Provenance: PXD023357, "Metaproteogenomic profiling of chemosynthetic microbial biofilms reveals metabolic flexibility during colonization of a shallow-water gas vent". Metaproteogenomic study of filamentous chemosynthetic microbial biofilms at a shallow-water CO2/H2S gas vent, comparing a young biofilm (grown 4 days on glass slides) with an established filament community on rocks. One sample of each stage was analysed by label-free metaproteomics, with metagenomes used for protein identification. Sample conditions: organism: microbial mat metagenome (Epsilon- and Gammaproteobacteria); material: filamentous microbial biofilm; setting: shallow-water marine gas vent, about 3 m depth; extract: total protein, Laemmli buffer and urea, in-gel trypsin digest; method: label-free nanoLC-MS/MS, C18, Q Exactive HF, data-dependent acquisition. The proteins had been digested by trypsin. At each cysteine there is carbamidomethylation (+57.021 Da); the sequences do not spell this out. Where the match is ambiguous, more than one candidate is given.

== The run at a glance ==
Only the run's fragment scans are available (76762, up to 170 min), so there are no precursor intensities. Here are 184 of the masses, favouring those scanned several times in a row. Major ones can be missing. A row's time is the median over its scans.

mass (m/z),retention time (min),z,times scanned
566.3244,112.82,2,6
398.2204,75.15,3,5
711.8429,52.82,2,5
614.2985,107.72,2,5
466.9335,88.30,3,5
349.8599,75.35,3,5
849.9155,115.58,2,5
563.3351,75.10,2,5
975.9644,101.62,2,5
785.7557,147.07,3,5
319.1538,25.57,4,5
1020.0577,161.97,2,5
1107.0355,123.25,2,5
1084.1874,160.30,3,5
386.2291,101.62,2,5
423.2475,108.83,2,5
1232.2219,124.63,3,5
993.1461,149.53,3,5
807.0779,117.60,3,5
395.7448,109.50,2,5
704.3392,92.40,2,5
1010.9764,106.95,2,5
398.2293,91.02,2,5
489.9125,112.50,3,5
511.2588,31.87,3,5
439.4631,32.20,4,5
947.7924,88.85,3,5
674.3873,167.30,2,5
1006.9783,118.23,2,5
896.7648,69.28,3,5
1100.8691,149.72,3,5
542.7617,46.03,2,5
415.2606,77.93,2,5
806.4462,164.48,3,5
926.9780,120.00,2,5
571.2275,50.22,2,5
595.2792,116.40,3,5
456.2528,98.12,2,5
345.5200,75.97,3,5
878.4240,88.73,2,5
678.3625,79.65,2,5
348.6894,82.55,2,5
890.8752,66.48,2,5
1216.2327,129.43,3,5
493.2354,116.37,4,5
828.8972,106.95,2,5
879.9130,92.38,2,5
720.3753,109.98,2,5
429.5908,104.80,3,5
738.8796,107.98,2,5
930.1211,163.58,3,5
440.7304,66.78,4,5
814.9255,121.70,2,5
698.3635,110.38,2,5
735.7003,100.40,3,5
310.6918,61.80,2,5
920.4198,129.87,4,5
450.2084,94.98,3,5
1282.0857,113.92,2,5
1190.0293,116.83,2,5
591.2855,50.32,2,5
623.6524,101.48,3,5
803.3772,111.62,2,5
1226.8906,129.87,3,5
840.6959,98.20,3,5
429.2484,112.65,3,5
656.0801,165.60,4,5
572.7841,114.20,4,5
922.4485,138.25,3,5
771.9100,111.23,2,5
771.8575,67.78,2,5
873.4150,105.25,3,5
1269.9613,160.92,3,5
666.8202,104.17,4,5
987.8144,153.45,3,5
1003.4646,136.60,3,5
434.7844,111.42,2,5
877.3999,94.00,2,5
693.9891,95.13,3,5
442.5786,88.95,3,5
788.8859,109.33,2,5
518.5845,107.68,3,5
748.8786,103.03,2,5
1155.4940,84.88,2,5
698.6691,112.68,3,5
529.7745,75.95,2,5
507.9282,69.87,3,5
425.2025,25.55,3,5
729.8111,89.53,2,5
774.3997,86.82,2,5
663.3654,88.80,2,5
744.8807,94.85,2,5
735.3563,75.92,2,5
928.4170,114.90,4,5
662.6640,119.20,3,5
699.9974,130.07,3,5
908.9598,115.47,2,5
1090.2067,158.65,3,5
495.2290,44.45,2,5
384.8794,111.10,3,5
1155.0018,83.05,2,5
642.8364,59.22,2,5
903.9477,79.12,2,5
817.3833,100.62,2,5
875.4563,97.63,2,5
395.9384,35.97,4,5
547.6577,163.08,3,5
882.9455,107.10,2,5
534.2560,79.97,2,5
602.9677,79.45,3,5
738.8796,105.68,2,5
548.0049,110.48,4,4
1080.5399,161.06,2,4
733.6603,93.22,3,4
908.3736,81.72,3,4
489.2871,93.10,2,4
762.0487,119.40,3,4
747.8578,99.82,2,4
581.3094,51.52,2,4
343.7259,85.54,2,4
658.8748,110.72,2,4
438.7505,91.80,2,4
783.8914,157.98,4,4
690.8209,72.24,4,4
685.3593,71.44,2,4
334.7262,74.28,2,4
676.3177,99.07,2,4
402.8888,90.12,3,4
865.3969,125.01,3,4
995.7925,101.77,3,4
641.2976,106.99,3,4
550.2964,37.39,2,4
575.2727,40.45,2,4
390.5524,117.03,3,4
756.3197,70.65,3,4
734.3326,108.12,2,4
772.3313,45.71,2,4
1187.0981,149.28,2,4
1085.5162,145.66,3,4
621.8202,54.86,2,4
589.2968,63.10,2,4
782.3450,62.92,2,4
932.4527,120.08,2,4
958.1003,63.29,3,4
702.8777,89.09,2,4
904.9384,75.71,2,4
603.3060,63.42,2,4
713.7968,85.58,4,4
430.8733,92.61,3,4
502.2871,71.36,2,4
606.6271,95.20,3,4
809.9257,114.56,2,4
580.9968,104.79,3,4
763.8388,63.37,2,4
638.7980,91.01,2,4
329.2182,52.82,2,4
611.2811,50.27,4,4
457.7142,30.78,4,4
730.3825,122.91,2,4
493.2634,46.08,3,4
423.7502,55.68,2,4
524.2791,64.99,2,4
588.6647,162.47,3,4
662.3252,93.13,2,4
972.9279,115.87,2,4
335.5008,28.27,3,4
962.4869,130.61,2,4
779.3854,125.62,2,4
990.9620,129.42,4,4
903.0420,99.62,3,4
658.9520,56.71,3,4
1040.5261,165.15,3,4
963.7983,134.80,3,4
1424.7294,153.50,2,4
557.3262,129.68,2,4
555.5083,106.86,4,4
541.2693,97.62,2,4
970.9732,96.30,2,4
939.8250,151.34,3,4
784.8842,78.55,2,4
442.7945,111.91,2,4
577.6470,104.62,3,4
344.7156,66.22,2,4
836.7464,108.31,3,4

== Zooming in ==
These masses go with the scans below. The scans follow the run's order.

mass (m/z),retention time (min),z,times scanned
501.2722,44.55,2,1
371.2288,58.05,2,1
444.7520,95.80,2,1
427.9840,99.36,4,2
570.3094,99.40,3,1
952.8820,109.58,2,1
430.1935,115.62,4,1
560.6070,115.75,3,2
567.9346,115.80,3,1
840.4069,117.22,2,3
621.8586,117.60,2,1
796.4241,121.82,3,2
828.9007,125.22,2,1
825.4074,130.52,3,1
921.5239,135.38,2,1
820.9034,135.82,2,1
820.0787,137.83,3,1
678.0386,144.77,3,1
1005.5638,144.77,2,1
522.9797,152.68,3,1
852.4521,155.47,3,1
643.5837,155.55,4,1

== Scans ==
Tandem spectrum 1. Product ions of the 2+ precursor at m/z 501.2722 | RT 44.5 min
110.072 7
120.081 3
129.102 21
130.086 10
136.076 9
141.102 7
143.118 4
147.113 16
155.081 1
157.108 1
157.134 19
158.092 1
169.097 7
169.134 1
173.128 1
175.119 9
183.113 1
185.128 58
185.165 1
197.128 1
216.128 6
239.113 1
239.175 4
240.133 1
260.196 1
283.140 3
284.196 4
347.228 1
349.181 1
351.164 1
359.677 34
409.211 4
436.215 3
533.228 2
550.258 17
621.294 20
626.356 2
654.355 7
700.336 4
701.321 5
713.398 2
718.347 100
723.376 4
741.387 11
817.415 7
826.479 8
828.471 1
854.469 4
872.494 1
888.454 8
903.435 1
Best hit: IAVPANSSSR [high, 99%]
Assigned peaks:
110.072 7 ?
120.081 3 ?
129.102 21 ?
130.086 10 ?
136.076 9 ?
141.102 7 internal-PA-CO
143.118 4 ?
147.113 16 ?
155.081 1 ?
157.108 1 y1-H2O
157.134 19 a2
158.092 1 y1-NH3
169.097 7 internal-PA
169.134 1 internal-VP-CO
173.128 1 ?
175.119 9 y1
183.113 1 ?
185.128 58 b2
185.165 1 ?
197.128 1 internal-VP
216.128 6 ?
239.113 1 ?
239.175 4 ?
240.133 1 ?
260.196 1 ?
283.140 3 internal-PAN
284.196 4 b3
347.228 1 ?
349.181 1 y3
351.164 1 y7-NH3^2+
359.677 34 y7^2+
409.211 4 y8^2+
436.215 3 y4
533.228 2 y5-NH3
550.258 17 y5
621.294 20 y6
626.356 2 ?
654.355 7 ?
700.336 4 y7-H2O
701.321 5 y7-NH3
713.398 2 ?
718.347 100 y7
723.376 4 ?
741.387 11 ?
817.415 7 y8
826.479 8 ?
828.471 1 ?
854.469 4 ?
872.494 1 ?
888.454 8 y9
903.435 1 ?

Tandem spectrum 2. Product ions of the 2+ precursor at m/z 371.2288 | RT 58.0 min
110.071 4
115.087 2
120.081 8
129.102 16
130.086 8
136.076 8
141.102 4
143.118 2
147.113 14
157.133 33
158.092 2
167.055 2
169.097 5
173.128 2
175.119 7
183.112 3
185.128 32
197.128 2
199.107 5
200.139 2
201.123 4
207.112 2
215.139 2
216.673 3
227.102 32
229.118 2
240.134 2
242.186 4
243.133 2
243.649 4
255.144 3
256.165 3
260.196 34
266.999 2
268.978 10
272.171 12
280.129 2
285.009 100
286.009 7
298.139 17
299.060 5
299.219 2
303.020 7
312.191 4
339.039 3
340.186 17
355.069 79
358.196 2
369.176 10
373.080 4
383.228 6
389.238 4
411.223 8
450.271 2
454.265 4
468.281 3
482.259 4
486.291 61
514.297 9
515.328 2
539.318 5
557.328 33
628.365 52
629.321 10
Best hit: IAAPEIK [fairly high, 95%]
Assigned peaks:
110.071 4 ?
115.087 2 ?
120.081 8 ?
129.102 16 y1-H2O
130.086 8 y1-NH3
136.076 8 ?
141.102 4 ?
143.118 2 ?
147.113 14 y1
157.133 33 a2
158.092 2 ?
167.055 2 ?
169.097 5 ?
173.128 2 ?
175.119 7 ?
183.112 3 ?
185.128 32 b2
197.128 2 ?
199.107 5 ?
200.139 2 ?
201.123 4 ?
207.112 2 ?
215.139 2 ?
216.673 3 ?
227.102 32 ?
229.118 2 ?
240.134 2 internal-AAP
242.186 4 y2-H2O
243.133 2 ?
243.649 4 y4^2+
255.144 3 ?
256.165 3 b3
260.196 34 y2
266.999 2 ?
268.978 10 ?
272.171 12 ?
280.129 2 internal-APE-H2O
285.009 100 ?
286.009 7 ?
298.139 17 internal-APE
299.060 5 ?
299.219 2 ?
303.020 7 ?
312.191 4 ?
339.039 3 ?
340.186 17 internal-PEI
355.069 79 ?
358.196 2 ?
369.176 10 internal-AAPE
373.080 4 ?
383.228 6 ?
389.238 4 y3
411.223 8 internal-APEI
450.271 2 ?
454.265 4 a5
468.281 3 y4-H2O
482.259 4 b5
486.291 61 y4
514.297 9 ?
515.328 2 ?
539.318 5 y5-H2O
557.328 33 y5
628.365 52 y6
629.321 10 ?

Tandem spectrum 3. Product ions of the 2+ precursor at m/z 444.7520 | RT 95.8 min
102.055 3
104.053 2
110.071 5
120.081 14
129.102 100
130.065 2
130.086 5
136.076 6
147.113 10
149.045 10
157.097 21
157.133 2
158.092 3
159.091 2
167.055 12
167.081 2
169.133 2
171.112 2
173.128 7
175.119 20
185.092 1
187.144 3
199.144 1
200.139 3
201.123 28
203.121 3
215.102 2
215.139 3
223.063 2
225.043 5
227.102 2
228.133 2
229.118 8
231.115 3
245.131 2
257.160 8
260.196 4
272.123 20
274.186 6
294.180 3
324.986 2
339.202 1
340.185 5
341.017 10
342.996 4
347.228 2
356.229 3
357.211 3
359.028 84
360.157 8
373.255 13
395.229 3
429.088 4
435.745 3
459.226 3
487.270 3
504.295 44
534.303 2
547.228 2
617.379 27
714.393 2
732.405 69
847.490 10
Best hit: GVDIMVVR [fairly high, 90%]; alternatively GVDLMVVR [very low, 5%]
These differ only by I and L, which have the same mass.
Assigned peaks, assuming the first:
102.055 3 ?
104.053 2 imm(M)
110.071 5 ?
120.081 14 ?
129.102 100 a2
130.065 2 ?
130.086 5 ?
136.076 6 ?
147.113 10 ?
149.045 10 ?
157.097 21 b2
157.133 2 ?
158.092 3 y1-NH3
159.091 2 ?
167.055 12 ?
167.081 2 ?
169.133 2 ?
171.112 2 ?
173.128 7 ?
175.119 20 y1
185.092 1 ?
187.144 3 ?
199.144 1 internal-VV
200.139 3 ?
201.123 28 internal-DI-CO
203.121 3 internal-MV-CO
215.102 2 internal-VD
215.139 3 ?
223.063 2 ?
225.043 5 ?
227.102 2 ?
228.133 2 ?
229.118 8 internal-DI
231.115 3 internal-MV
245.131 2 internal-IM
257.160 8 y2-NH3
260.196 4 ?
272.123 20 b3
274.186 6 y2
294.180 3 ?
324.986 2 ?
339.202 1 ?
340.185 5 ?
341.017 10 ?
342.996 4 ?
347.228 2 ?
356.229 3 y3-NH3
357.211 3 ?
359.028 84 ?
360.157 8 internal-DIM
373.255 13 y3
395.229 3 ?
429.088 4 ?
435.745 3 parent-H2O^2+
459.226 3 internal-VDIM
487.270 3 y4-NH3
504.295 44 y4
534.303 2 ?
547.228 2 ?
617.379 27 y5
714.393 2 ?
732.405 69 y6
847.490 10 ?

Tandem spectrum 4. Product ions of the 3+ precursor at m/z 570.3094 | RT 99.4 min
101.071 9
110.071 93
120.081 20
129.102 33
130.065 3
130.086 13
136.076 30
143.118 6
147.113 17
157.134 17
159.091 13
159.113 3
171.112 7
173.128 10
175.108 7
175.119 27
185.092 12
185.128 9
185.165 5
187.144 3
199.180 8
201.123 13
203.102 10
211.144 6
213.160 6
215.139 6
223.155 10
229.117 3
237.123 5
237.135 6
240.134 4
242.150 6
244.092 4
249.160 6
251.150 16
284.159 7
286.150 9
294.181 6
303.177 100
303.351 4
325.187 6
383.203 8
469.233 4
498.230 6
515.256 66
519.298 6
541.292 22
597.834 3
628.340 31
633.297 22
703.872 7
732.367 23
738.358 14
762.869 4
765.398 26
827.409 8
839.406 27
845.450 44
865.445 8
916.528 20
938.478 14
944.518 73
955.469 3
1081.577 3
Best hit: TYRPDVLVHLPDQR [high, 99%]
Assigned peaks:
101.071 9 imm(Q)
110.071 93 imm(H)
120.081 20 ?
129.102 33 ?
130.065 3 ?
130.086 13 ?
136.076 30 imm(Y)
143.118 6 ?
147.113 17 ?
157.134 17 ?
159.091 13 ?
159.113 3 ?
171.112 7 ?
173.128 10 ?
175.108 7 ?
175.119 27 y1
185.092 12 ?
185.128 9 ?
185.165 5 internal-VL-CO
187.144 3 ?
199.180 8 ?
201.123 13 ?
203.102 10 ?
211.144 6 internal-LP
213.160 6 internal-VL
215.139 6 ?
223.155 10 internal-HL-CO
229.117 3 ?
237.123 5 a2
237.135 6 internal-VH
240.134 4 ?
242.150 6 ?
244.092 4 internal-DQ
249.160 6 ?
251.150 16 internal-HL
284.159 7 ?
286.150 9 y2-NH3
294.181 6 ?
303.177 100 y2
303.351 4 ?
325.187 6 ?
383.203 8 y6^2+
469.233 4 ?
498.230 6 y4-NH3
515.256 66 y4
519.298 6 ?
541.292 22 b9^2+
597.834 3 b10^2+
628.340 31 y5
633.297 22 b5
703.872 7 b12^2+
732.367 23 b6
738.358 14 ?
762.869 4 ?
765.398 26 y6
827.409 8 ?
839.406 27 ?
845.450 44 b7
865.445 8 ?
916.528 20 a8
938.478 14 ?
944.518 73 b8
955.469 3 ?
1081.577 3 b9

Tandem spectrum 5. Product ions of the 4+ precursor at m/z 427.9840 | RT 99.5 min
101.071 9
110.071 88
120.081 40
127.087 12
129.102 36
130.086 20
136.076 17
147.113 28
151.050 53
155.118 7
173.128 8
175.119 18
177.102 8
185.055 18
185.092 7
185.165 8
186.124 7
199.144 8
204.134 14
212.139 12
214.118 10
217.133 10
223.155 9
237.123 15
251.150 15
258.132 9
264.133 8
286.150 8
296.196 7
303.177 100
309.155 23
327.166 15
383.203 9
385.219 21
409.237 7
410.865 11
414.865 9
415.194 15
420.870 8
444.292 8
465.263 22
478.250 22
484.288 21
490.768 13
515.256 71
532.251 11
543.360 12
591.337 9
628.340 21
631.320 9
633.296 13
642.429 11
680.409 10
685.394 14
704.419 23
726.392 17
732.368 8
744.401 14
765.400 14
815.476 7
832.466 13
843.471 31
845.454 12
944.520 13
The same neutral mass as scan 4, at another charge and at about the same time. Shared peaks include scan 4's b7, b8, y1, y2, y4, y5, y6 and y6^2+.
Best hit: TYRPDVLVHLPDQR [high, 99%]
Assigned peaks:
101.071 9 imm(Q)
110.071 88 imm(H)
120.081 40 ?
127.087 12 ?
129.102 36 ?
130.086 20 ?
136.076 17 imm(Y)
147.113 28 ?
151.050 53 ?
155.118 7 ?
173.128 8 ?
175.119 18 y1
177.102 8 ?
185.055 18 ?
185.092 7 ?
185.165 8 ?
186.124 7 ?
199.144 8 ?
204.134 14 ?
212.139 12 ?
214.118 10 ?
217.133 10 ?
223.155 9 ?
237.123 15 a2
251.150 15 ?
258.132 9 y4^2+
264.133 8 ?
286.150 8 y2-NH3
296.196 7 ?
303.177 100 y2
309.155 23 ?
327.166 15 ?
383.203 9 y6^2+
385.219 21 ?
409.237 7 ?
410.865 11 ?
414.865 9 ?
415.194 15 ?
420.870 8 ?
444.292 8 ?
465.263 22 ?
478.250 22 ?
484.288 21 ?
490.768 13 ?
515.256 71 y4
532.251 11 internal-YRPD
543.360 12 ?
591.337 9 ?
628.340 21 y5
631.320 9 ?
633.296 13 b5
642.429 11 ?
680.409 10 ?
685.394 14 ?
704.419 23 ?
726.392 17 ?
732.368 8 b6
744.401 14 ?
765.400 14 y6
815.476 7 ?
832.466 13 ?
843.471 31 ?
845.454 12 b7
944.520 13 b8

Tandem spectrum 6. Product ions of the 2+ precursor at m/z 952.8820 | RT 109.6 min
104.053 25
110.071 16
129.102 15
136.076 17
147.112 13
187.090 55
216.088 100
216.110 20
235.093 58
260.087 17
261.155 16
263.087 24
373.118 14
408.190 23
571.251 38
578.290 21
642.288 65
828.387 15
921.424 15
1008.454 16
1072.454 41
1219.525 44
Best hit: MMDGSYFDESVAYM(+15.99)NK via the M+1 peak [high, 99%]
Assigned peaks:
104.053 25 imm(M)
110.071 16 ?
129.102 15 y1-H2O
136.076 17 imm(Y)
147.112 13 y1
187.090 55 ?
216.088 100 ?
216.110 20 ?
235.093 58 a2
260.087 17 internal-DGS
261.155 16 y2
263.087 24 b2
373.118 14 ?
408.190 23 y3
571.251 38 y4
578.290 21 y5-CH4SO
642.288 65 y5
828.387 15 y7
921.424 15 ?
1008.454 16 y9-CH4SO
1072.454 41 y9
1219.525 44 y10

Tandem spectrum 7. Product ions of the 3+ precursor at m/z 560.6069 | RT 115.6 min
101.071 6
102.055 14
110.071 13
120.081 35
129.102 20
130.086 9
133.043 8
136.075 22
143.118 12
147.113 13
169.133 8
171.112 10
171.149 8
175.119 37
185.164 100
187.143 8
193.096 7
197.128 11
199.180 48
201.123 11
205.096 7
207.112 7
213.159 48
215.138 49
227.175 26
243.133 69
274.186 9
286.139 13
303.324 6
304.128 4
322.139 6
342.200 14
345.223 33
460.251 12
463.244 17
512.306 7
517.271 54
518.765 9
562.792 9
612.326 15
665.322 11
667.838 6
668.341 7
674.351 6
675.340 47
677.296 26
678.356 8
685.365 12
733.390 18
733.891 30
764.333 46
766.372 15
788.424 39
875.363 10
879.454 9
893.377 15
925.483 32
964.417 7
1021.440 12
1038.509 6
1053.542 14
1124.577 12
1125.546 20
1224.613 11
Best hit: LIVADFGAESCGDAVR [high, 99%]
Assigned peaks:
101.071 6 ?
102.055 14 imm(E)
110.071 13 ?
120.081 35 imm(F)
129.102 20 ?
130.086 9 ?
133.043 8 imm(C(cam))
136.075 22 ?
143.118 12 ?
147.113 13 ?
169.133 8 ?
171.112 10 ?
171.149 8 ?
175.119 37 y1
185.164 100 ?
187.143 8 ?
193.096 7 ?
197.128 11 ?
199.180 48 a2
201.123 11 ?
205.096 7 ?
207.112 7 ?
213.159 48 ?
215.138 49 ?
227.175 26 b2
243.133 69 ?
274.186 9 y2
286.139 13 internal-VAD
303.324 6 ?
304.128 4 ?
322.139 6 ?
342.200 14 ?
345.223 33 y3
460.251 12 y4
463.244 17 ?
512.306 7 b5
517.271 54 y5
518.765 9 ?
562.792 9 ?
612.326 15 ?
665.322 11 ?
667.838 6 ?
668.341 7 ?
674.351 6 ?
675.340 47 ?
677.296 26 y6
678.356 8 ?
685.365 12 ?
733.390 18 ?
733.891 30 ?
764.333 46 y7
766.372 15 ?
788.424 39 ?
875.363 10 y8-H2O
879.454 9 ?
893.377 15 y8
925.483 32 ?
964.417 7 y9
1021.440 12 y10
1038.509 6 ?
1053.542 14 ?
1124.577 12 ?
1125.546 20 ?
1224.613 11 ?

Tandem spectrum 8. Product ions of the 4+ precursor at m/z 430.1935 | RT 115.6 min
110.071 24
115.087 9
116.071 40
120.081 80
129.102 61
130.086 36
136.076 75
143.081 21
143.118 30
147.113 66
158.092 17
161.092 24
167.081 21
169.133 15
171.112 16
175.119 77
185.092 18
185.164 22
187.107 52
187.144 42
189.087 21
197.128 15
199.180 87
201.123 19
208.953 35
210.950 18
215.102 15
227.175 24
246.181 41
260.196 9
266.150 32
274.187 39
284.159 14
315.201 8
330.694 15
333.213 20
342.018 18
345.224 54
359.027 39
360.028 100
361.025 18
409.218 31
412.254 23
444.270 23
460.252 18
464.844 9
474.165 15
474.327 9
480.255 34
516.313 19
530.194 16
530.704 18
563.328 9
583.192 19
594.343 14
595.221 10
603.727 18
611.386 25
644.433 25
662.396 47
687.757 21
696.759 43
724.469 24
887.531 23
Compared with scan 7, the neutral mass is about 37.95 Da heavier. Recurring here: that scan's b2, y1, y2, y3 and y4.
Best hit: LIVADFGAESCGDAVR + a calcium ion in place of two protons (+37.947 Da) (site open) [fairly high, 90%]
Assigned peaks:
110.071 24 ?
115.087 9 ?
116.071 40 ?
120.081 80 imm(F)
129.102 61 ?
130.086 36 ?
136.076 75 ?
143.081 21 ?
143.118 30 ?
147.113 66 ?
158.092 17 y1-NH3
161.092 24 ?
167.081 21 ?
169.133 15 ?
171.112 16 ?
175.119 77 y1
185.092 18 ?
185.164 22 ?
187.107 52 ?
187.144 42 ?
189.087 21 ?
197.128 15 ?
199.180 87 a2
201.123 19 ?
208.953 35 ?
210.950 18 ?
215.102 15 ?
227.175 24 b2
246.181 41 ?
260.196 9 ?
266.150 32 ?
274.187 39 y2
284.159 14 ?
315.201 8 ?
330.694 15 ?
333.213 20 ?
342.018 18 ?
345.224 54 y3
359.027 39 ?
360.028 100 ?
361.025 18 ?
409.218 31 ?
412.254 23 ?
444.270 23 ?
460.252 18 y4
464.844 9 ?
474.165 15 ?
474.327 9 ?
480.255 34 ?
516.313 19 ?
530.194 16 y10^2+
530.704 18 ?
563.328 9 ?
583.192 19 ?
594.343 14 ?
595.221 10 y11-NH3^2+
603.727 18 y11^2+
611.386 25 ?
644.433 25 ?
662.396 47 ?
687.757 21 y13-H2O^2+
696.759 43 y13^2+
724.469 24 ?
887.531 23 ?

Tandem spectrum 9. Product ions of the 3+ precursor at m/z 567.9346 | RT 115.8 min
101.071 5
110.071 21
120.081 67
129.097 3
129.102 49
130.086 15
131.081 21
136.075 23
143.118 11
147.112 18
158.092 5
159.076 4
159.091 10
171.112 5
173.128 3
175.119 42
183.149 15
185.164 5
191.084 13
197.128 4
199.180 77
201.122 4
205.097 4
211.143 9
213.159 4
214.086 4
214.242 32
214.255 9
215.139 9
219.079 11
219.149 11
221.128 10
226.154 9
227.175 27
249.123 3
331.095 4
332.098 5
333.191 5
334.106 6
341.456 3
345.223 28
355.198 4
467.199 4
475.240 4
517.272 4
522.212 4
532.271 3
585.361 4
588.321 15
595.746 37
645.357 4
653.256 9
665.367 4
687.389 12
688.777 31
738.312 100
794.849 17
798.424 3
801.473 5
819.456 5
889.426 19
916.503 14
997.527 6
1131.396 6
Compared with scan 7, the neutral mass is about 21.98 Da heavier. Shared peaks include that scan's b2, y1, y3 and y5.
Best hit: LIVADFGAESCGDAVR, carrying a sodium ion in place of a proton (+21.982 Da) at an undetermined site [fairly high, 90%]
Assigned peaks:
101.071 5 ?
110.071 21 ?
120.081 67 imm(F)
129.097 3 ?
129.102 49 ?
130.086 15 ?
131.081 21 ?
136.075 23 ?
143.118 11 internal-VA-CO
147.112 18 ?
158.092 5 y1-NH3
159.076 4 ?
159.091 10 ?
171.112 5 internal-VA
173.128 3 ?
175.119 42 y1
183.149 15 ?
185.164 5 internal-IV-CO
191.084 13 ?
197.128 4 ?
199.180 77 a2
201.122 4 ?
205.097 4 internal-FG
211.143 9 ?
213.159 4 internal-IV
214.086 4 ?
214.242 32 ?
214.255 9 ?
215.139 9 ?
219.079 11 ?
219.149 11 ?
221.128 10 ?
226.154 9 ?
227.175 27 b2
249.123 3 ?
331.095 4 ?
332.098 5 ?
333.191 5 ?
334.106 6 ?
341.456 3 ?
345.223 28 y3
355.198 4 ?
467.199 4 ?
475.240 4 ?
517.272 4 y5
522.212 4 y10^2+
532.271 3 ?
585.361 4 ?
588.321 15 ?
595.746 37 y11^2+
645.357 4 ?
653.256 9 y12^2+
665.367 4 ?
687.389 12 ?
688.777 31 y13^2+
738.312 100 y14^2+
794.849 17 y15^2+
798.424 3 ?
801.473 5 ?
819.456 5 ?
889.426 19 ?
916.503 14 ?
997.527 6 ?
1131.396 6 ?

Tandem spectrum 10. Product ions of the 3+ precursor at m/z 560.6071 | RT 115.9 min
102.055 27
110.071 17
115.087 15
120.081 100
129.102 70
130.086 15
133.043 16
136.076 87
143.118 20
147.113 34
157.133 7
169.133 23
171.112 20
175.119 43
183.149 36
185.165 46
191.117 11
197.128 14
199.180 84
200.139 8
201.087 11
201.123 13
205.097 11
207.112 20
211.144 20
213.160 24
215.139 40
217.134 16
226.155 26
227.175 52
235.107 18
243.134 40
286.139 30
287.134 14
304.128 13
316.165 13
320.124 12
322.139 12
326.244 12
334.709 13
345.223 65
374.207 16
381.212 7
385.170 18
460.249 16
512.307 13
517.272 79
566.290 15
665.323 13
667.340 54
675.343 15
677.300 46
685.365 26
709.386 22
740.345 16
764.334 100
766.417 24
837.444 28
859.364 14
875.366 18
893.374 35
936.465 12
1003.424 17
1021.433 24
The same precursor as scan 7 and at about the same time. Recurring here: that scan's y1, y3, y4, y5, y6, y7, y8 and y10.
Best hit: LIVADFGAESCGDAVR [high, 99%]
Assigned peaks:
102.055 27 imm(E)
110.071 17 ?
115.087 15 ?
120.081 100 imm(F)
129.102 70 ?
130.086 15 ?
133.043 16 imm(C(cam))
136.076 87 ?
143.118 20 ?
147.113 34 ?
157.133 7 ?
169.133 23 ?
171.112 20 ?
175.119 43 y1
183.149 36 ?
185.165 46 ?
191.117 11 ?
197.128 14 ?
199.180 84 a2
200.139 8 ?
201.087 11 ?
201.123 13 ?
205.097 11 ?
207.112 20 ?
211.144 20 ?
213.160 24 ?
215.139 40 ?
217.134 16 ?
226.155 26 ?
227.175 52 b2
235.107 18 ?
243.134 40 ?
286.139 30 internal-VAD
287.134 14 ?
304.128 13 ?
316.165 13 ?
320.124 12 internal-DFG
322.139 12 ?
326.244 12 b3
334.709 13 ?
345.223 65 y3
374.207 16 ?
381.212 7 ?
385.170 18 ?
460.249 16 y4
512.307 13 b5
517.272 79 y5
566.290 15 ?
665.323 13 ?
667.340 54 ?
675.343 15 ?
677.300 46 y6
685.365 26 ?
709.386 22 ?
740.345 16 ?
764.334 100 y7
766.417 24 ?
837.444 28 ?
859.364 14 ?
875.366 18 y8-H2O
893.374 35 y8
936.465 12 ?
1003.424 17 y10-H2O
1021.433 24 y10

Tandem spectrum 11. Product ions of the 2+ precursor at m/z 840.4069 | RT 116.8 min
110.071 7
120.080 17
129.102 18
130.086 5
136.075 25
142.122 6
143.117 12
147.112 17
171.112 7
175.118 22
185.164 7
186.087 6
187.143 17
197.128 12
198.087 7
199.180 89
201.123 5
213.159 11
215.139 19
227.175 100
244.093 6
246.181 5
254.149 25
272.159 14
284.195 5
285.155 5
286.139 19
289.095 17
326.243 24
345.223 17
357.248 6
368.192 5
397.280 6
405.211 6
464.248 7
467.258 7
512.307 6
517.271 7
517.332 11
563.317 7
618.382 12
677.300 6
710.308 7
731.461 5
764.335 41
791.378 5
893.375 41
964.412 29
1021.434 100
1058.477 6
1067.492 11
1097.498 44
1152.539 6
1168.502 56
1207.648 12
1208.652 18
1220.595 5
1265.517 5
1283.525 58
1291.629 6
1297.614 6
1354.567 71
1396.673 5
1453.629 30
The same neutral mass as scan 10, in a different charge state. Shared peaks include scan 10's b5, y1, y3, y5, y6, y7, y8 and y10.
Best hit: LIVADFGAESCGDAVR [high, 99%]
Assigned peaks:
110.071 7 ?
120.080 17 imm(F)
129.102 18 ?
130.086 5 ?
136.075 25 ?
142.122 6 ?
143.117 12 internal-VA-CO
147.112 17 ?
171.112 7 internal-VA
175.118 22 y1
185.164 7 internal-IV-CO
186.087 6 ?
187.143 17 ?
197.128 12 ?
198.087 7 ?
199.180 89 a2
201.123 5 ?
213.159 11 internal-IV
215.139 19 ?
227.175 100 b2
244.093 6 internal-GDA
246.181 5 ?
254.149 25 ?
272.159 14 ?
284.195 5 internal-IVA
285.155 5 ?
286.139 19 internal-VAD
289.095 17 ?
326.243 24 b3
345.223 17 y3
357.248 6 ?
368.192 5 ?
397.280 6 b4
405.211 6 ?
464.248 7 ?
467.258 7 ?
512.307 6 b5
517.271 7 y5
517.332 11 ?
563.317 7 ?
618.382 12 ?
677.300 6 y6
710.308 7 ?
731.461 5 ?
764.335 41 y7
791.378 5 ?
893.375 41 y8
964.412 29 y9
1021.434 100 y10
1058.477 6 ?
1067.492 11 ?
1097.498 44 ?
1152.539 6 ?
1168.502 56 y11
1207.648 12 ?
1208.652 18 ?
1220.595 5 ?
1265.517 5 y12-H2O
1283.525 58 y12
1291.629 6 ?
1297.614 6 ?
1354.567 71 y13
1396.673 5 ?
1453.629 30 y14

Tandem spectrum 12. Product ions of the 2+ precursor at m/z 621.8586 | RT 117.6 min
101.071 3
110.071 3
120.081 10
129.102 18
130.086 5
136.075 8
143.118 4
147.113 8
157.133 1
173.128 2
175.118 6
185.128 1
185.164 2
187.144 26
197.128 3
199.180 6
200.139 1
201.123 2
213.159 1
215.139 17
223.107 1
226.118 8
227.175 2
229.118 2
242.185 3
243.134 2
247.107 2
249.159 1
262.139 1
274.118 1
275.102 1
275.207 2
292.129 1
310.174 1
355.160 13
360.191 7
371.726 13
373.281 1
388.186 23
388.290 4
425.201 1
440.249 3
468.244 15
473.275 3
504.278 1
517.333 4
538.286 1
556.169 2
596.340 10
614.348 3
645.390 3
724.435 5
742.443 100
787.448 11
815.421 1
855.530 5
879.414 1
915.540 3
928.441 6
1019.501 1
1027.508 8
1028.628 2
Best hit: (-17.03)-QYLIPQELKK [high, 99%]
Assigned peaks:
101.071 3 imm(Q)
110.071 3 ?
120.081 10 ?
129.102 18 y1-H2O
130.086 5 y1-NH3
136.075 8 imm(Y)
143.118 4 ?
147.113 8 y1
157.133 1 ?
173.128 2 ?
175.118 6 ?
185.128 1 ?
185.164 2 ?
187.144 26 ?
197.128 3 ?
199.180 6 internal-LI-CO
200.139 1 ?
201.123 2 ?
213.159 1 ?
215.139 17 internal-EL-CO
223.107 1 ?
226.118 8 internal-PQ
227.175 2 internal-LI
229.118 2 ?
242.185 3 internal-LK
243.134 2 internal-EL
247.107 2 a2
249.159 1 ?
262.139 1 ?
274.118 1 ?
275.102 1 b2
275.207 2 y2
292.129 1 ?
310.174 1 ?
355.160 13 internal-PQE
360.191 7 a3
371.726 13 y6^2+
373.281 1 ?
388.186 23 b3
388.290 4 y3
425.201 1 ?
440.249 3 ?
468.244 15 internal-IPQE
473.275 3 ?
504.278 1 ?
517.333 4 y4
538.286 1 ?
556.169 2 ?
596.340 10 internal-PQELK
614.348 3 ?
645.390 3 y5
724.435 5 y6-H2O
742.443 100 y6
787.448 11 ?
815.421 1 ?
855.530 5 y7
879.414 1 ?
915.540 3 ?
928.441 6 ?
1019.501 1 ?
1027.508 8 ?
1028.628 2 ?

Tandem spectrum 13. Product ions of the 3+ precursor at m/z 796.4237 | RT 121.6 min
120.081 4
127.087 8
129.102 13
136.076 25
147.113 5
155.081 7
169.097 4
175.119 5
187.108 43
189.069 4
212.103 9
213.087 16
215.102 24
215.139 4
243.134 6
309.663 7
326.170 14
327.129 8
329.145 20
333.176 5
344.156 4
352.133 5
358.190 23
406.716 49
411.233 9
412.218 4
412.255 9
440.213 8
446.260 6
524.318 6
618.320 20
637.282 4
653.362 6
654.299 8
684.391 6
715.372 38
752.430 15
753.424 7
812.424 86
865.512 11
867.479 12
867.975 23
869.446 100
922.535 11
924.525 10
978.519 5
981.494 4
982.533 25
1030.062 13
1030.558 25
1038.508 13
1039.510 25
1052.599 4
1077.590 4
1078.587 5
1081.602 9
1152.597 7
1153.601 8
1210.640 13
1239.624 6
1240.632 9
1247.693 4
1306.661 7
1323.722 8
Best hit: not identified

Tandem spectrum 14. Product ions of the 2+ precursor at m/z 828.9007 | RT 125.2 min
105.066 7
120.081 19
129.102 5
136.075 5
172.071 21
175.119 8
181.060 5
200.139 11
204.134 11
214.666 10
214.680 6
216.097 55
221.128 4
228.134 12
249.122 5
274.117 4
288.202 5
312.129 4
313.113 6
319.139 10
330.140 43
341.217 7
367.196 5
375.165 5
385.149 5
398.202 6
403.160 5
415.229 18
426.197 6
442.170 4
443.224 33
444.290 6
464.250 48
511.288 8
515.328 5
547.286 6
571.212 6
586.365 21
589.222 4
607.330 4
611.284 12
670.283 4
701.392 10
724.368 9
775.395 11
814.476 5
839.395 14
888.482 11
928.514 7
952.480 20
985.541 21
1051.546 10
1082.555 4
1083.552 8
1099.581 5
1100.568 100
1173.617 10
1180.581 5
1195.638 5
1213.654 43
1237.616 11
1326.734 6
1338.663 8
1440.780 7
Best hit: GNFTGEVIDIM(+15.99)PYGK [high, 99%]
Assigned peaks:
105.066 7 ?
120.081 19 imm(F)
129.102 5 y1-H2O
136.075 5 imm(Y)
172.071 21 b2
175.119 8 ?
181.060 5 ?
200.139 11 ?
204.134 11 y2
214.666 10 ?
214.680 6 ?
216.097 55 ?
221.128 4 ?
228.134 12 ?
249.122 5 ?
274.117 4 ?
288.202 5 ?
312.129 4 ?
313.113 6 ?
319.139 10 b3
330.140 43 ?
341.217 7 ?
367.196 5 y3
375.165 5 ?
385.149 5 ?
398.202 6 ?
403.160 5 b4-NH3
415.229 18 ?
426.197 6 ?
442.170 4 ?
443.224 33 ?
444.290 6 ?
464.250 48 y4
511.288 8 ?
515.328 5 ?
547.286 6 y5-CH4SO
571.212 6 ?
586.365 21 ?
589.222 4 b6-NH3
607.330 4 ?
611.284 12 y5
670.283 4 ?
701.392 10 ?
724.368 9 y6
775.395 11 y7-CH4SO
814.476 5 ?
839.395 14 y7
888.482 11 y8-CH4SO
928.514 7 ?
952.480 20 y8
985.541 21 ?
1051.546 10 y9
1082.555 4 ?
1083.552 8 ?
1099.581 5 ?
1100.568 100 ?
1173.617 10 y11-CH4SO
1180.581 5 y10
1195.638 5 ?
1213.654 43 ?
1237.616 11 y11
1326.734 6 ?
1338.663 8 y12
1440.780 7 ?

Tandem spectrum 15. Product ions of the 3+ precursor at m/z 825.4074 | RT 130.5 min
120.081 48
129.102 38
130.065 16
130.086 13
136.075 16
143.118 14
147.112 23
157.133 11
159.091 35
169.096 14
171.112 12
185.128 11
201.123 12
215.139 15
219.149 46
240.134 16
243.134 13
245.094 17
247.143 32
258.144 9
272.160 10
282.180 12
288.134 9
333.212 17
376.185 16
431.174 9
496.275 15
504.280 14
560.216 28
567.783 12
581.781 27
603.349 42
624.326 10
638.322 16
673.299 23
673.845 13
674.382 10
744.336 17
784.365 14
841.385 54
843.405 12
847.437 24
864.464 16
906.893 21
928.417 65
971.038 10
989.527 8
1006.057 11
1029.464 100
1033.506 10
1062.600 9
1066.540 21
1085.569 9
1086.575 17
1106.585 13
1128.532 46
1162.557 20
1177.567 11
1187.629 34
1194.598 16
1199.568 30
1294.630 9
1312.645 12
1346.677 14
Best hit: VFEKVPM(+15.99)WELAVTSGCQYSVK [high, 99%]
Assigned peaks:
120.081 48 imm(F)
129.102 38 y1-H2O
130.065 16 ?
130.086 13 y1-NH3
136.075 16 imm(Y)
143.118 14 internal-AV-CO
147.112 23 y1
157.133 11 internal-LA-CO
159.091 35 imm(W)
169.096 14 ?
171.112 12 internal-AV
185.128 11 internal-LA
201.123 12 internal-VT
215.139 15 internal-EL-CO
219.149 46 a2
240.134 16 internal-EK-H2O
243.134 13 internal-EL
245.094 17 internal-PM(+15.99)
247.143 32 b2
258.144 9 internal-EK
272.160 10 internal-AVT
282.180 12 ?
288.134 9 ?
333.212 17 y3
376.185 16 b3
431.174 9 internal-PM(+15.99)W
496.275 15 y4
504.280 14 b4
560.216 28 internal-PM(+15.99)WE
567.783 12 ?
581.781 27 b9^2+
603.349 42 b5
624.326 10 ?
638.322 16 b10^2+
673.299 23 internal-PM(+15.99)WEL
673.845 13 b11^2+
674.382 10 ?
744.336 17 internal-PM(+15.99)WELA
784.365 14 y6
841.385 54 y7
843.405 12 ?
847.437 24 b7
864.464 16 ?
906.893 21 ?
928.417 65 y8
971.038 10 ?
989.527 8 ?
1006.057 11 ?
1029.464 100 y9
1033.506 10 b8
1062.600 9 ?
1066.540 21 ?
1085.569 9 ?
1086.575 17 ?
1106.585 13 ?
1128.532 46 y10
1162.557 20 b9
1177.567 11 ?
1187.629 34 ?
1194.598 16 ?
1199.568 30 y11
1294.630 9 ?
1312.645 12 y12
1346.677 14 b11

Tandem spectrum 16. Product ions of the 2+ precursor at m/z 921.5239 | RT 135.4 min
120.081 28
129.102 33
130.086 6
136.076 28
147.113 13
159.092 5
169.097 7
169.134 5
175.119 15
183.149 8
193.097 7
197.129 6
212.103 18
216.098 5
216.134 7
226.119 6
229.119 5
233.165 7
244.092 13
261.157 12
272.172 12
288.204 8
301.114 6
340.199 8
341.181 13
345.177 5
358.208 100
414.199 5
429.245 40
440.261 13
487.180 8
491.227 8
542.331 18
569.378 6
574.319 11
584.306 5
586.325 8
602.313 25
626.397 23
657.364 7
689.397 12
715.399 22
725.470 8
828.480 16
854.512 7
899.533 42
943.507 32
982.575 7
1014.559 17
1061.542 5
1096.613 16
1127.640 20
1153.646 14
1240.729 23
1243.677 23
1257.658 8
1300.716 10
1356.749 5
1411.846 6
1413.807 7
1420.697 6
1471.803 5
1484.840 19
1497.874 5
Best hit: KSESGIIIDPIFIAPNK [high, 99%]
Assigned peaks:
120.081 28 imm(F)
129.102 33 y1-H2O
130.086 6 y1-NH3
136.076 28 ?
147.113 13 y1
159.092 5 ?
169.097 7 internal-AP
169.134 5 ?
175.119 15 ?
183.149 8 ?
193.097 7 ?
197.129 6 ?
212.103 18 internal-PN
216.098 5 ?
216.134 7 b2
226.119 6 ?
229.119 5 internal-ID
233.165 7 ?
244.092 13 ?
261.157 12 y2
272.172 12 ?
288.204 8 ?
301.114 6 ?
340.199 8 y3-H2O
341.181 13 y3-NH3
345.177 5 b3
358.208 100 y3
414.199 5 b4-H2O
429.245 40 y4
440.261 13 ?
487.180 8 ?
491.227 8 ?
542.331 18 y5
569.378 6 ?
574.319 11 a6
584.306 5 b6-H2O
586.325 8 ?
602.313 25 b6
626.397 23 ?
657.364 7 ?
689.397 12 y6
715.399 22 b7
725.470 8 ?
828.480 16 b8
854.512 7 ?
899.533 42 y8
943.507 32 b9
982.575 7 ?
1014.559 17 y9
1061.542 5 ?
1096.613 16 ?
1127.640 20 y10
1153.646 14 b11
1240.729 23 y11
1243.677 23 ?
1257.658 8 ?
1300.716 10 b12
1356.749 5 ?
1411.846 6 ?
1413.807 7 b13
1420.697 6 ?
1471.803 5 ?
1484.840 19 b14
1497.874 5 y14

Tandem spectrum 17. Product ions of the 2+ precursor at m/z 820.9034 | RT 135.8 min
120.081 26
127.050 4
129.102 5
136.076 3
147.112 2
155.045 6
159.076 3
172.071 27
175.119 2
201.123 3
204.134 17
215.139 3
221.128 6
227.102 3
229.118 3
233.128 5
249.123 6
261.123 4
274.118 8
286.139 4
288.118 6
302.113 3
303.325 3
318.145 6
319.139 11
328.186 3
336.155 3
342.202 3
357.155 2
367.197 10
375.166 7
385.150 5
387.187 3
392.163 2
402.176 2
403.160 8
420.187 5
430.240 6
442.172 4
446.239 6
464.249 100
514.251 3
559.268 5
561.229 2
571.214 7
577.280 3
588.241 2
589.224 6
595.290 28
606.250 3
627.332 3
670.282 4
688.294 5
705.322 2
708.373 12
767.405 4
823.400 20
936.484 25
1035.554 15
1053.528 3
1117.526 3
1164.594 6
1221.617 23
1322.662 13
Relative to scan 14, the neutral mass is about 15.99 Da lighter. The peaks in common include that scan's b2, b3, y2, y3 and y4. Shifted by that mass: scan 14's y5 to 595.290, y6 to 708.373, y7 to 823.400, y8 to 936.484, y9 to 1035.554.
Best hit: GNFTGEVIDIMPYGK [high, 99%]
Assigned peaks:
120.081 26 imm(F)
127.050 4 ?
129.102 5 y1-H2O
136.076 3 imm(Y)
147.112 2 y1
155.045 6 b2-NH3
159.076 3 internal-TG
172.071 27 b2
175.119 2 ?
201.123 3 internal-EV-CO
204.134 17 y2
215.139 3 ?
221.128 6 internal-FT-CO
227.102 3 ?
229.118 3 internal-EV
233.128 5 internal-PY-CO
249.123 6 internal-FT
261.123 4 internal-PY
274.118 8 ?
286.139 4 internal-GEV
288.118 6 internal-TGE
302.113 3 b3-NH3
303.325 3 ?
318.145 6 internal-PYG
319.139 11 b3
328.186 3 internal-VID
336.155 3 ?
342.202 3 internal-EVI
357.155 2 ?
367.197 10 y3
375.166 7 ?
385.150 5 ?
387.187 3 internal-TGEV
392.163 2 internal-MPY
402.176 2 b4-H2O
403.160 8 b4-NH3
420.187 5 b4
430.240 6 ?
442.172 4 ?
446.239 6 y4-H2O
464.249 100 y4
514.251 3 ?
559.268 5 ?
561.229 2 ?
571.214 7 ?
577.280 3 ?
588.241 2 b6-H2O
589.224 6 b6-NH3
595.290 28 y5
606.250 3 b6
627.332 3 ?
670.282 4 ?
688.294 5 b7-NH3
705.322 2 b7
708.373 12 y6
767.405 4 ?
823.400 20 y7
936.484 25 y8
1035.554 15 y9
1053.528 3 ?
1117.526 3 ?
1164.594 6 y10
1221.617 23 y11
1322.662 13 y12

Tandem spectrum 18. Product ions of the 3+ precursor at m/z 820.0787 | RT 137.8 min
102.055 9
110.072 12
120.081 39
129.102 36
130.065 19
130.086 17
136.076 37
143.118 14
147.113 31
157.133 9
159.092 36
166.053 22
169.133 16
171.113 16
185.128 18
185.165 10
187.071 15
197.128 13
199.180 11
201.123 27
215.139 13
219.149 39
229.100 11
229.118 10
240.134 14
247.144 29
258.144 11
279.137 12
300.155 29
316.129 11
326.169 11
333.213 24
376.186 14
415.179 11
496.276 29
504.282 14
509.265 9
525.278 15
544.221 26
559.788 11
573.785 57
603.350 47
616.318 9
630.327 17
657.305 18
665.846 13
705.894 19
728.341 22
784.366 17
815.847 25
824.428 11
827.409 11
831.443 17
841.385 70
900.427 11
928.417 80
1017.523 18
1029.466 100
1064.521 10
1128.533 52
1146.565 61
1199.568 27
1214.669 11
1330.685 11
Relative to scan 15, this peptide measures about 15.99 Da lighter. Recurring here: that scan's y3, y4, y6, y7, y8, y9, y10 and y11. Moved by the same mass, divided by the ion's charge: that scan's b7 to 831.443, b8 to 1017.523, b9 to 1146.565, b9^2+ to 573.785, b10^2+ to 630.327.
Best hit: VFEKVPMWELAVTSGCQYSVK [high, 99%]
Assigned peaks:
102.055 9 imm(E)
110.072 12 ?
120.081 39 imm(F)
129.102 36 y1-H2O
130.065 19 ?
130.086 17 y1-NH3
136.076 37 imm(Y)
143.118 14 internal-AV-CO
147.113 31 y1
157.133 9 internal-LA-CO
159.092 36 imm(W)
166.053 22 ?
169.133 16 internal-VP-CO
171.113 16 internal-AV
185.128 18 internal-LA
185.165 10 ?
187.071 15 ?
197.128 13 internal-VP
199.180 11 ?
201.123 27 internal-VT
215.139 13 ?
219.149 39 a2
229.100 11 internal-PM
229.118 10 ?
240.134 14 internal-EK-H2O
247.144 29 b2
258.144 11 internal-EK
279.137 12 ?
300.155 29 ?
316.129 11 internal-WE
326.169 11 ?
333.213 24 y3
376.186 14 b3
415.179 11 internal-PMW
496.276 29 y4
504.282 14 b4
509.265 9 b8^2+
525.278 15 ?
544.221 26 internal-PMWE
559.788 11 ?
573.785 57 b9^2+
603.350 47 b5
616.318 9 ?
630.327 17 b10^2+
657.305 18 internal-PMWEL
665.846 13 b11^2+
705.894 19 ?
728.341 22 internal-PMWELA
784.366 17 y6
815.847 25 ?
824.428 11 ?
827.409 11 ?
831.443 17 b7
841.385 70 y7
900.427 11 ?
928.417 80 y8
1017.523 18 b8
1029.466 100 y9
1064.521 10 ?
1128.533 52 y10
1146.565 61 b9
1199.568 27 y11
1214.669 11 ?
1330.685 11 b11

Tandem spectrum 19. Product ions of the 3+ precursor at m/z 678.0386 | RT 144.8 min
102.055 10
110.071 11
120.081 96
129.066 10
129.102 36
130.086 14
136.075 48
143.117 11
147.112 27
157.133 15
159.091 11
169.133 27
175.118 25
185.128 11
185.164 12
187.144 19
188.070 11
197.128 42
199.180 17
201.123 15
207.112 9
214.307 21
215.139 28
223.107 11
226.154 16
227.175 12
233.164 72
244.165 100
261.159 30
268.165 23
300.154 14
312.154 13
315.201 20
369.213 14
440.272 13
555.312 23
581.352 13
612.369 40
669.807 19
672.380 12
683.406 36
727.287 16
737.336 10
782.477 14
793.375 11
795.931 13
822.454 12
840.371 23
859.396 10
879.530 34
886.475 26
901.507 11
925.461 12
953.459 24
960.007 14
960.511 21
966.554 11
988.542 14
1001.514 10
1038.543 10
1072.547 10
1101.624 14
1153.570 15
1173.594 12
Best hit: IFEEADLILSPVAPTVAPK, carrying a sodium ion in place of a proton (+21.982 Da) at an undetermined site [fairly high, 90%]
Assigned peaks:
102.055 10 imm(E)
110.071 11 ?
120.081 96 imm(F)
129.066 10 ?
129.102 36 y1-H2O
130.086 14 y1-NH3
136.075 48 ?
143.117 11 ?
147.112 27 y1
157.133 15 ?
159.091 11 ?
169.133 27 internal-PV-CO
175.118 25 ?
185.128 11 ?
185.164 12 ?
187.144 19 ?
188.070 11 ?
197.128 42 internal-PV
199.180 17 internal-LI-CO
201.123 15 internal-LS
207.112 9 ?
214.307 21 ?
215.139 28 ?
223.107 11 ?
226.154 16 y2-H2O
227.175 12 internal-LI
233.164 72 a2
244.165 100 y2
261.159 30 b2
268.165 23 internal-PVA
300.154 14 internal-ADL
312.154 13 ?
315.201 20 y3
369.213 14 internal-VAPT
440.272 13 ?
555.312 23 ?
581.352 13 ?
612.369 40 y6
669.807 19 ?
672.380 12 ?
683.406 36 y7
727.287 16 b6
737.336 10 ?
782.477 14 y8
793.375 11 ?
795.931 13 ?
822.454 12 ?
840.371 23 b7
859.396 10 ?
879.530 34 y9
886.475 26 y17^2+
901.507 11 ?
925.461 12 a8
953.459 24 b8
960.007 14 y18^2+
960.511 21 y18^2+ iso1
966.554 11 y10
988.542 14 ?
1001.514 10 ?
1038.543 10 ?
1072.547 10 ?
1101.624 14 ?
1153.570 15 b10
1173.594 12 ?

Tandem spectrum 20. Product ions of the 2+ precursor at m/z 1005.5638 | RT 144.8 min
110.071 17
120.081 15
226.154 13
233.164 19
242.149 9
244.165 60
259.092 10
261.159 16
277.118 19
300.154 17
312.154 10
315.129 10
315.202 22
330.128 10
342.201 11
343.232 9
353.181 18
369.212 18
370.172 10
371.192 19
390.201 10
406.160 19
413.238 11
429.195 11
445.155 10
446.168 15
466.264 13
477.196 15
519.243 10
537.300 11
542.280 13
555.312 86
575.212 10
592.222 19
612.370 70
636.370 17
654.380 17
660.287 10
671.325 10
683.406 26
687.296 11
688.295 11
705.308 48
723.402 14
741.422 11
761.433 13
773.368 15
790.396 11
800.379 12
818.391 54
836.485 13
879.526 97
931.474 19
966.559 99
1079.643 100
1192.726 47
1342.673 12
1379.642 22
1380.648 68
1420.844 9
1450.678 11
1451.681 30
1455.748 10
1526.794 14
Against scan 19, the neutral mass is about 21.98 Da lighter. Recurring here: that scan's b2, y2, y3, y6, y7, y9 and y10. Shifted by that mass: that scan's b6 to 705.308, b7 to 818.391, b8 to 931.474.
Best hit: IFEEADLILSPVAPTVAPK [high, 99%]
Assigned peaks:
110.071 17 ?
120.081 15 imm(F)
226.154 13 y2-H2O
233.164 19 a2
242.149 9 ?
244.165 60 y2
259.092 10 internal-EE
261.159 16 b2
277.118 19 internal-FE
300.154 17 internal-ADL
312.154 10 ?
315.129 10 ?
315.202 22 y3
330.128 10 internal-EEA
342.201 11 internal-DLI
343.232 9 ?
353.181 18 ?
369.212 18 internal-VAPT
370.172 10 ?
371.192 19 ?
390.201 10 b3
406.160 19 internal-FEE
413.238 11 internal-ADLI
429.195 11 internal-EADL
445.155 10 internal-EEAD
446.168 15 ?
466.264 13 internal-PVAPT
477.196 15 internal-FEEA
519.243 10 b4
537.300 11 ?
542.280 13 ?
555.312 86 ?
575.212 10 ?
592.222 19 ?
612.370 70 y6
636.370 17 ?
654.380 17 ?
660.287 10 ?
671.325 10 ?
683.406 26 y7
687.296 11 b6-H2O
688.295 11 ?
705.308 48 b6
723.402 14 ?
741.422 11 ?
761.433 13 ?
773.368 15 ?
790.396 11 a7
800.379 12 b7-H2O
818.391 54 b7
836.485 13 ?
879.526 97 y9
931.474 19 b8
966.559 99 y10
1079.643 100 y11
1192.726 47 y12
1342.673 12 ?
1379.642 22 ?
1380.648 68 ?
1420.844 9 y14
1450.678 11 ?
1451.681 30 ?
1455.748 10 ?
1526.794 14 ?

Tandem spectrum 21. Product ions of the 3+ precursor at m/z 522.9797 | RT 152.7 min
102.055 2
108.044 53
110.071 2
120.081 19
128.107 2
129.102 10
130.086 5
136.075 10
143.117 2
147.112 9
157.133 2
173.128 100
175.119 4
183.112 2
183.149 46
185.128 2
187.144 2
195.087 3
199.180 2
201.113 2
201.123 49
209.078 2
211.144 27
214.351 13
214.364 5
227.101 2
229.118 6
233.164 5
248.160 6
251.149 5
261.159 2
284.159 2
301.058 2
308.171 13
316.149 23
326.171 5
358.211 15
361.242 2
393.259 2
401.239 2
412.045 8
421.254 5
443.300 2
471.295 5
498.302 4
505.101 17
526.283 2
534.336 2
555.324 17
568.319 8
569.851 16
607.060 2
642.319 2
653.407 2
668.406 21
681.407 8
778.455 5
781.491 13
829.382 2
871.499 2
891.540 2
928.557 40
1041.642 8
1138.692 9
Best hit: SLDIPIFIIGHITK [high, 99%]
Assigned peaks:
102.055 2 ?
108.044 53 ?
110.071 2 imm(H)
120.081 19 imm(F)
128.107 2 ?
129.102 10 y1-H2O
130.086 5 y1-NH3
136.075 10 ?
143.117 2 ?
147.112 9 y1
157.133 2 ?
173.128 100 a2
175.119 4 ?
183.112 2 b2-H2O
183.149 46 internal-IP-CO
185.128 2 ?
187.144 2 ?
195.087 3 internal-GH
199.180 2 ?
201.113 2 ?
201.123 49 b2
209.078 2 ?
211.144 27 internal-IP
214.351 13 ?
214.364 5 ?
227.101 2 ?
229.118 6 internal-LD
233.164 5 internal-IF-CO
248.160 6 y2
251.149 5 internal-HI
261.159 2 internal-IF
284.159 2 ?
301.058 2 ?
308.171 13 internal-IGH
316.149 23 b3
326.171 5 internal-DIP
358.211 15 internal-PIF
361.242 2 y3
393.259 2 ?
401.239 2 ?
412.045 8 ?
421.254 5 internal-IIGH
443.300 2 ?
471.295 5 internal-IPIF
498.302 4 y4
505.101 17 ?
526.283 2 b5
534.336 2 ?
555.324 17 y5
568.319 8 ?
569.851 16 y10^2+
607.060 2 ?
642.319 2 ?
653.407 2 ?
668.406 21 y6
681.407 8 ?
778.455 5 ?
781.491 13 y7
829.382 2 ?
871.499 2 ?
891.540 2 ?
928.557 40 y8
1041.642 8 y9
1138.692 9 y10

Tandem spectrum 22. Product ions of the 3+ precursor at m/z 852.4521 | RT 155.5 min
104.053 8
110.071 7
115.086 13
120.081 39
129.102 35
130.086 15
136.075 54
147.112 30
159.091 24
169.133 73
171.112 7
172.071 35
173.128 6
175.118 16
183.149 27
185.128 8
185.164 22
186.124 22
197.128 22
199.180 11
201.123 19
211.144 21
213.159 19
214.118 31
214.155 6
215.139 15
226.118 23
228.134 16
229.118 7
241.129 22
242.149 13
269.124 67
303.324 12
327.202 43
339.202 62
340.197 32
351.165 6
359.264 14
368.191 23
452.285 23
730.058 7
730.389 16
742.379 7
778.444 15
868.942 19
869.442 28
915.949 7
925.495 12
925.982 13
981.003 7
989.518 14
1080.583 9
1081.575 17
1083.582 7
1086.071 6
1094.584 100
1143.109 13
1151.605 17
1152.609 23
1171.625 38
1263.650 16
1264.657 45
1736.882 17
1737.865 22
Best hit: GNPVPIQLPIGAEENFQGVVDLVK and a sodium ion in place of a proton (+21.982 Da), position not fixed by the fragments [low, 40%]
Assigned peaks:
104.053 8 ?
110.071 7 ?
115.086 13 ?
120.081 39 imm(F)
129.102 35 y1-H2O
130.086 15 y1-NH3
136.075 54 ?
147.112 30 y1
159.091 24 ?
169.133 73 ?
171.112 7 ?
172.071 35 b2
173.128 6 ?
175.118 16 ?
183.149 27 ?
185.128 8 ?
185.164 22 ?
186.124 22 ?
197.128 22 ?
199.180 11 ?
201.123 19 ?
211.144 21 ?
213.159 19 ?
214.118 31 ?
214.155 6 ?
215.139 15 ?
226.118 23 ?
228.134 16 ?
229.118 7 ?
241.129 22 a3
242.149 13 internal-IGA
269.124 67 b3
303.324 12 ?
327.202 43 ?
339.202 62 internal-PIQ
340.197 32 a4
351.165 6 b4-NH3
359.264 14 y3
368.191 23 b4
452.285 23 internal-PIQL
730.058 7 ?
730.389 16 ?
742.379 7 ?
778.444 15 ?
868.942 19 y16^2+
869.442 28 y16^2+ iso1
915.949 7 ?
925.495 12 ?
925.982 13 ?
981.003 7 y18-NH3^2+
989.518 14 y18^2+
1080.583 9 ?
1081.575 17 ?
1083.582 7 ?
1086.071 6 y20-NH3^2+
1094.584 100 y20^2+
1143.109 13 ?
1151.605 17 ?
1152.609 23 ?
1171.625 38 ?
1263.650 16 ?
1264.657 45 ?
1736.882 17 y16
1737.865 22 ?

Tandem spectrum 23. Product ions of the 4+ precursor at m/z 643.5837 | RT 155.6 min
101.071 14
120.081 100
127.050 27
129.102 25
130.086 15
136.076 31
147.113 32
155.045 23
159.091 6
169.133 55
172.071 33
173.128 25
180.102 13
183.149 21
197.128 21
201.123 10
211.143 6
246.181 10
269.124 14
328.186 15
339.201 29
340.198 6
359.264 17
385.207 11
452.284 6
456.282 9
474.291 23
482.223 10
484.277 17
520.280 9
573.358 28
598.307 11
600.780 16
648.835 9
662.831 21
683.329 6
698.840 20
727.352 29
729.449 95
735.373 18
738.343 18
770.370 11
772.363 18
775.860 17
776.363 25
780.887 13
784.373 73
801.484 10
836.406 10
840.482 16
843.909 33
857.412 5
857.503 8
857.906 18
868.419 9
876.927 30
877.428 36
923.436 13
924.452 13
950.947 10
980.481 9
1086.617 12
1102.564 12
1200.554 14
Best hit: GNPVPIQLPIGAEENFQGVVDLVK + a calcium ion in place of two protons (+37.947 Da) (site open) [fairly high, 90%]
Assigned peaks:
101.071 14 imm(Q)
120.081 100 imm(F)
127.050 27 ?
129.102 25 y1-H2O
130.086 15 y1-NH3
136.076 31 ?
147.113 32 y1
155.045 23 b2-NH3
159.091 6 ?
169.133 55 ?
172.071 33 b2
173.128 25 ?
180.102 13 ?
183.149 21 ?
197.128 21 ?
201.123 10 ?
211.143 6 ?
246.181 10 y2
269.124 14 b3
328.186 15 internal-VDL
339.201 29 internal-PIQ
340.198 6 ?
359.264 17 y3
385.207 11 ?
452.284 6 internal-PIQL
456.282 9 y4-H2O
474.291 23 y4
482.223 10 ?
484.277 17 ?
520.280 9 ?
573.358 28 y5
598.307 11 ?
600.780 16 ?
648.835 9 ?
662.831 21 ?
683.329 6 ?
698.840 20 ?
727.352 29 ?
729.449 95 y7
735.373 18 ?
738.343 18 ?
770.370 11 ?
772.363 18 ?
775.860 17 ?
776.363 25 ?
780.887 13 ?
784.373 73 ?
801.484 10 ?
836.406 10 ?
840.482 16 y8-NH3
843.909 33 ?
857.412 5 ?
857.503 8 y8
857.906 18 ?
868.419 9 y16-NH3^2+
876.927 30 y16^2+
877.428 36 y16^2+ iso1
923.436 13 ?
924.452 13 ?
950.947 10 ?
980.481 9 ?
1086.617 12 ?
1102.564 12 y20^2+
1200.554 14 ?

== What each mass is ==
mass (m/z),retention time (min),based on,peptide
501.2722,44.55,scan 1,IAVPANSSSR
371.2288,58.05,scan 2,IAAPEIK
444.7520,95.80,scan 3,GVDIMVVR
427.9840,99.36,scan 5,TYRPDVLVHLPDQR
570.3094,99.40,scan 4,TYRPDVLVHLPDQR
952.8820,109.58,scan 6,MMDGSYFDESVAYM(+15.99)NK via the M+1 peak
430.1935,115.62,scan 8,"LIVADFGAESCGDAVR, carrying a calcium ion in place of two protons (+37.947 Da) at an undetermined site"
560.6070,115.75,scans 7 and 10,LIVADFGAESCGDAVR
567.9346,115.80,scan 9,"LIVADFGAESCGDAVR and a sodium ion in place of a proton (+21.982 Da), position not fixed by the fragments"
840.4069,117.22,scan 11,LIVADFGAESCGDAVR
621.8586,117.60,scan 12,(-17.03)-QYLIPQELKK
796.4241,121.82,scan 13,unlabelled
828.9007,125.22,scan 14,GNFTGEVIDIM(+15.99)PYGK
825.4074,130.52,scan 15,VFEKVPM(+15.99)WELAVTSGCQYSVK
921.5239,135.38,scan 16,KSESGIIIDPIFIAPNK
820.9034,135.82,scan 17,GNFTGEVIDIMPYGK
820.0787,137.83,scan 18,VFEKVPMWELAVTSGCQYSVK
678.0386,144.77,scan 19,"IFEEADLILSPVAPTVAPK, carrying a sodium ion in place of a proton (+21.982 Da) at an undetermined site"
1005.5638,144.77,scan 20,IFEEADLILSPVAPTVAPK
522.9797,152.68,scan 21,SLDIPIFIIGHITK
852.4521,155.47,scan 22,"GNPVPIQLPIGAEENFQGVVDLVK and a sodium ion in place of a proton (+21.982 Da), position not fixed by the fragments (only a guess)"
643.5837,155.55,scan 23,"GNPVPIQLPIGAEENFQGVVDLVK and a calcium ion in place of two protons (+37.947 Da), position not fixed by the fragments"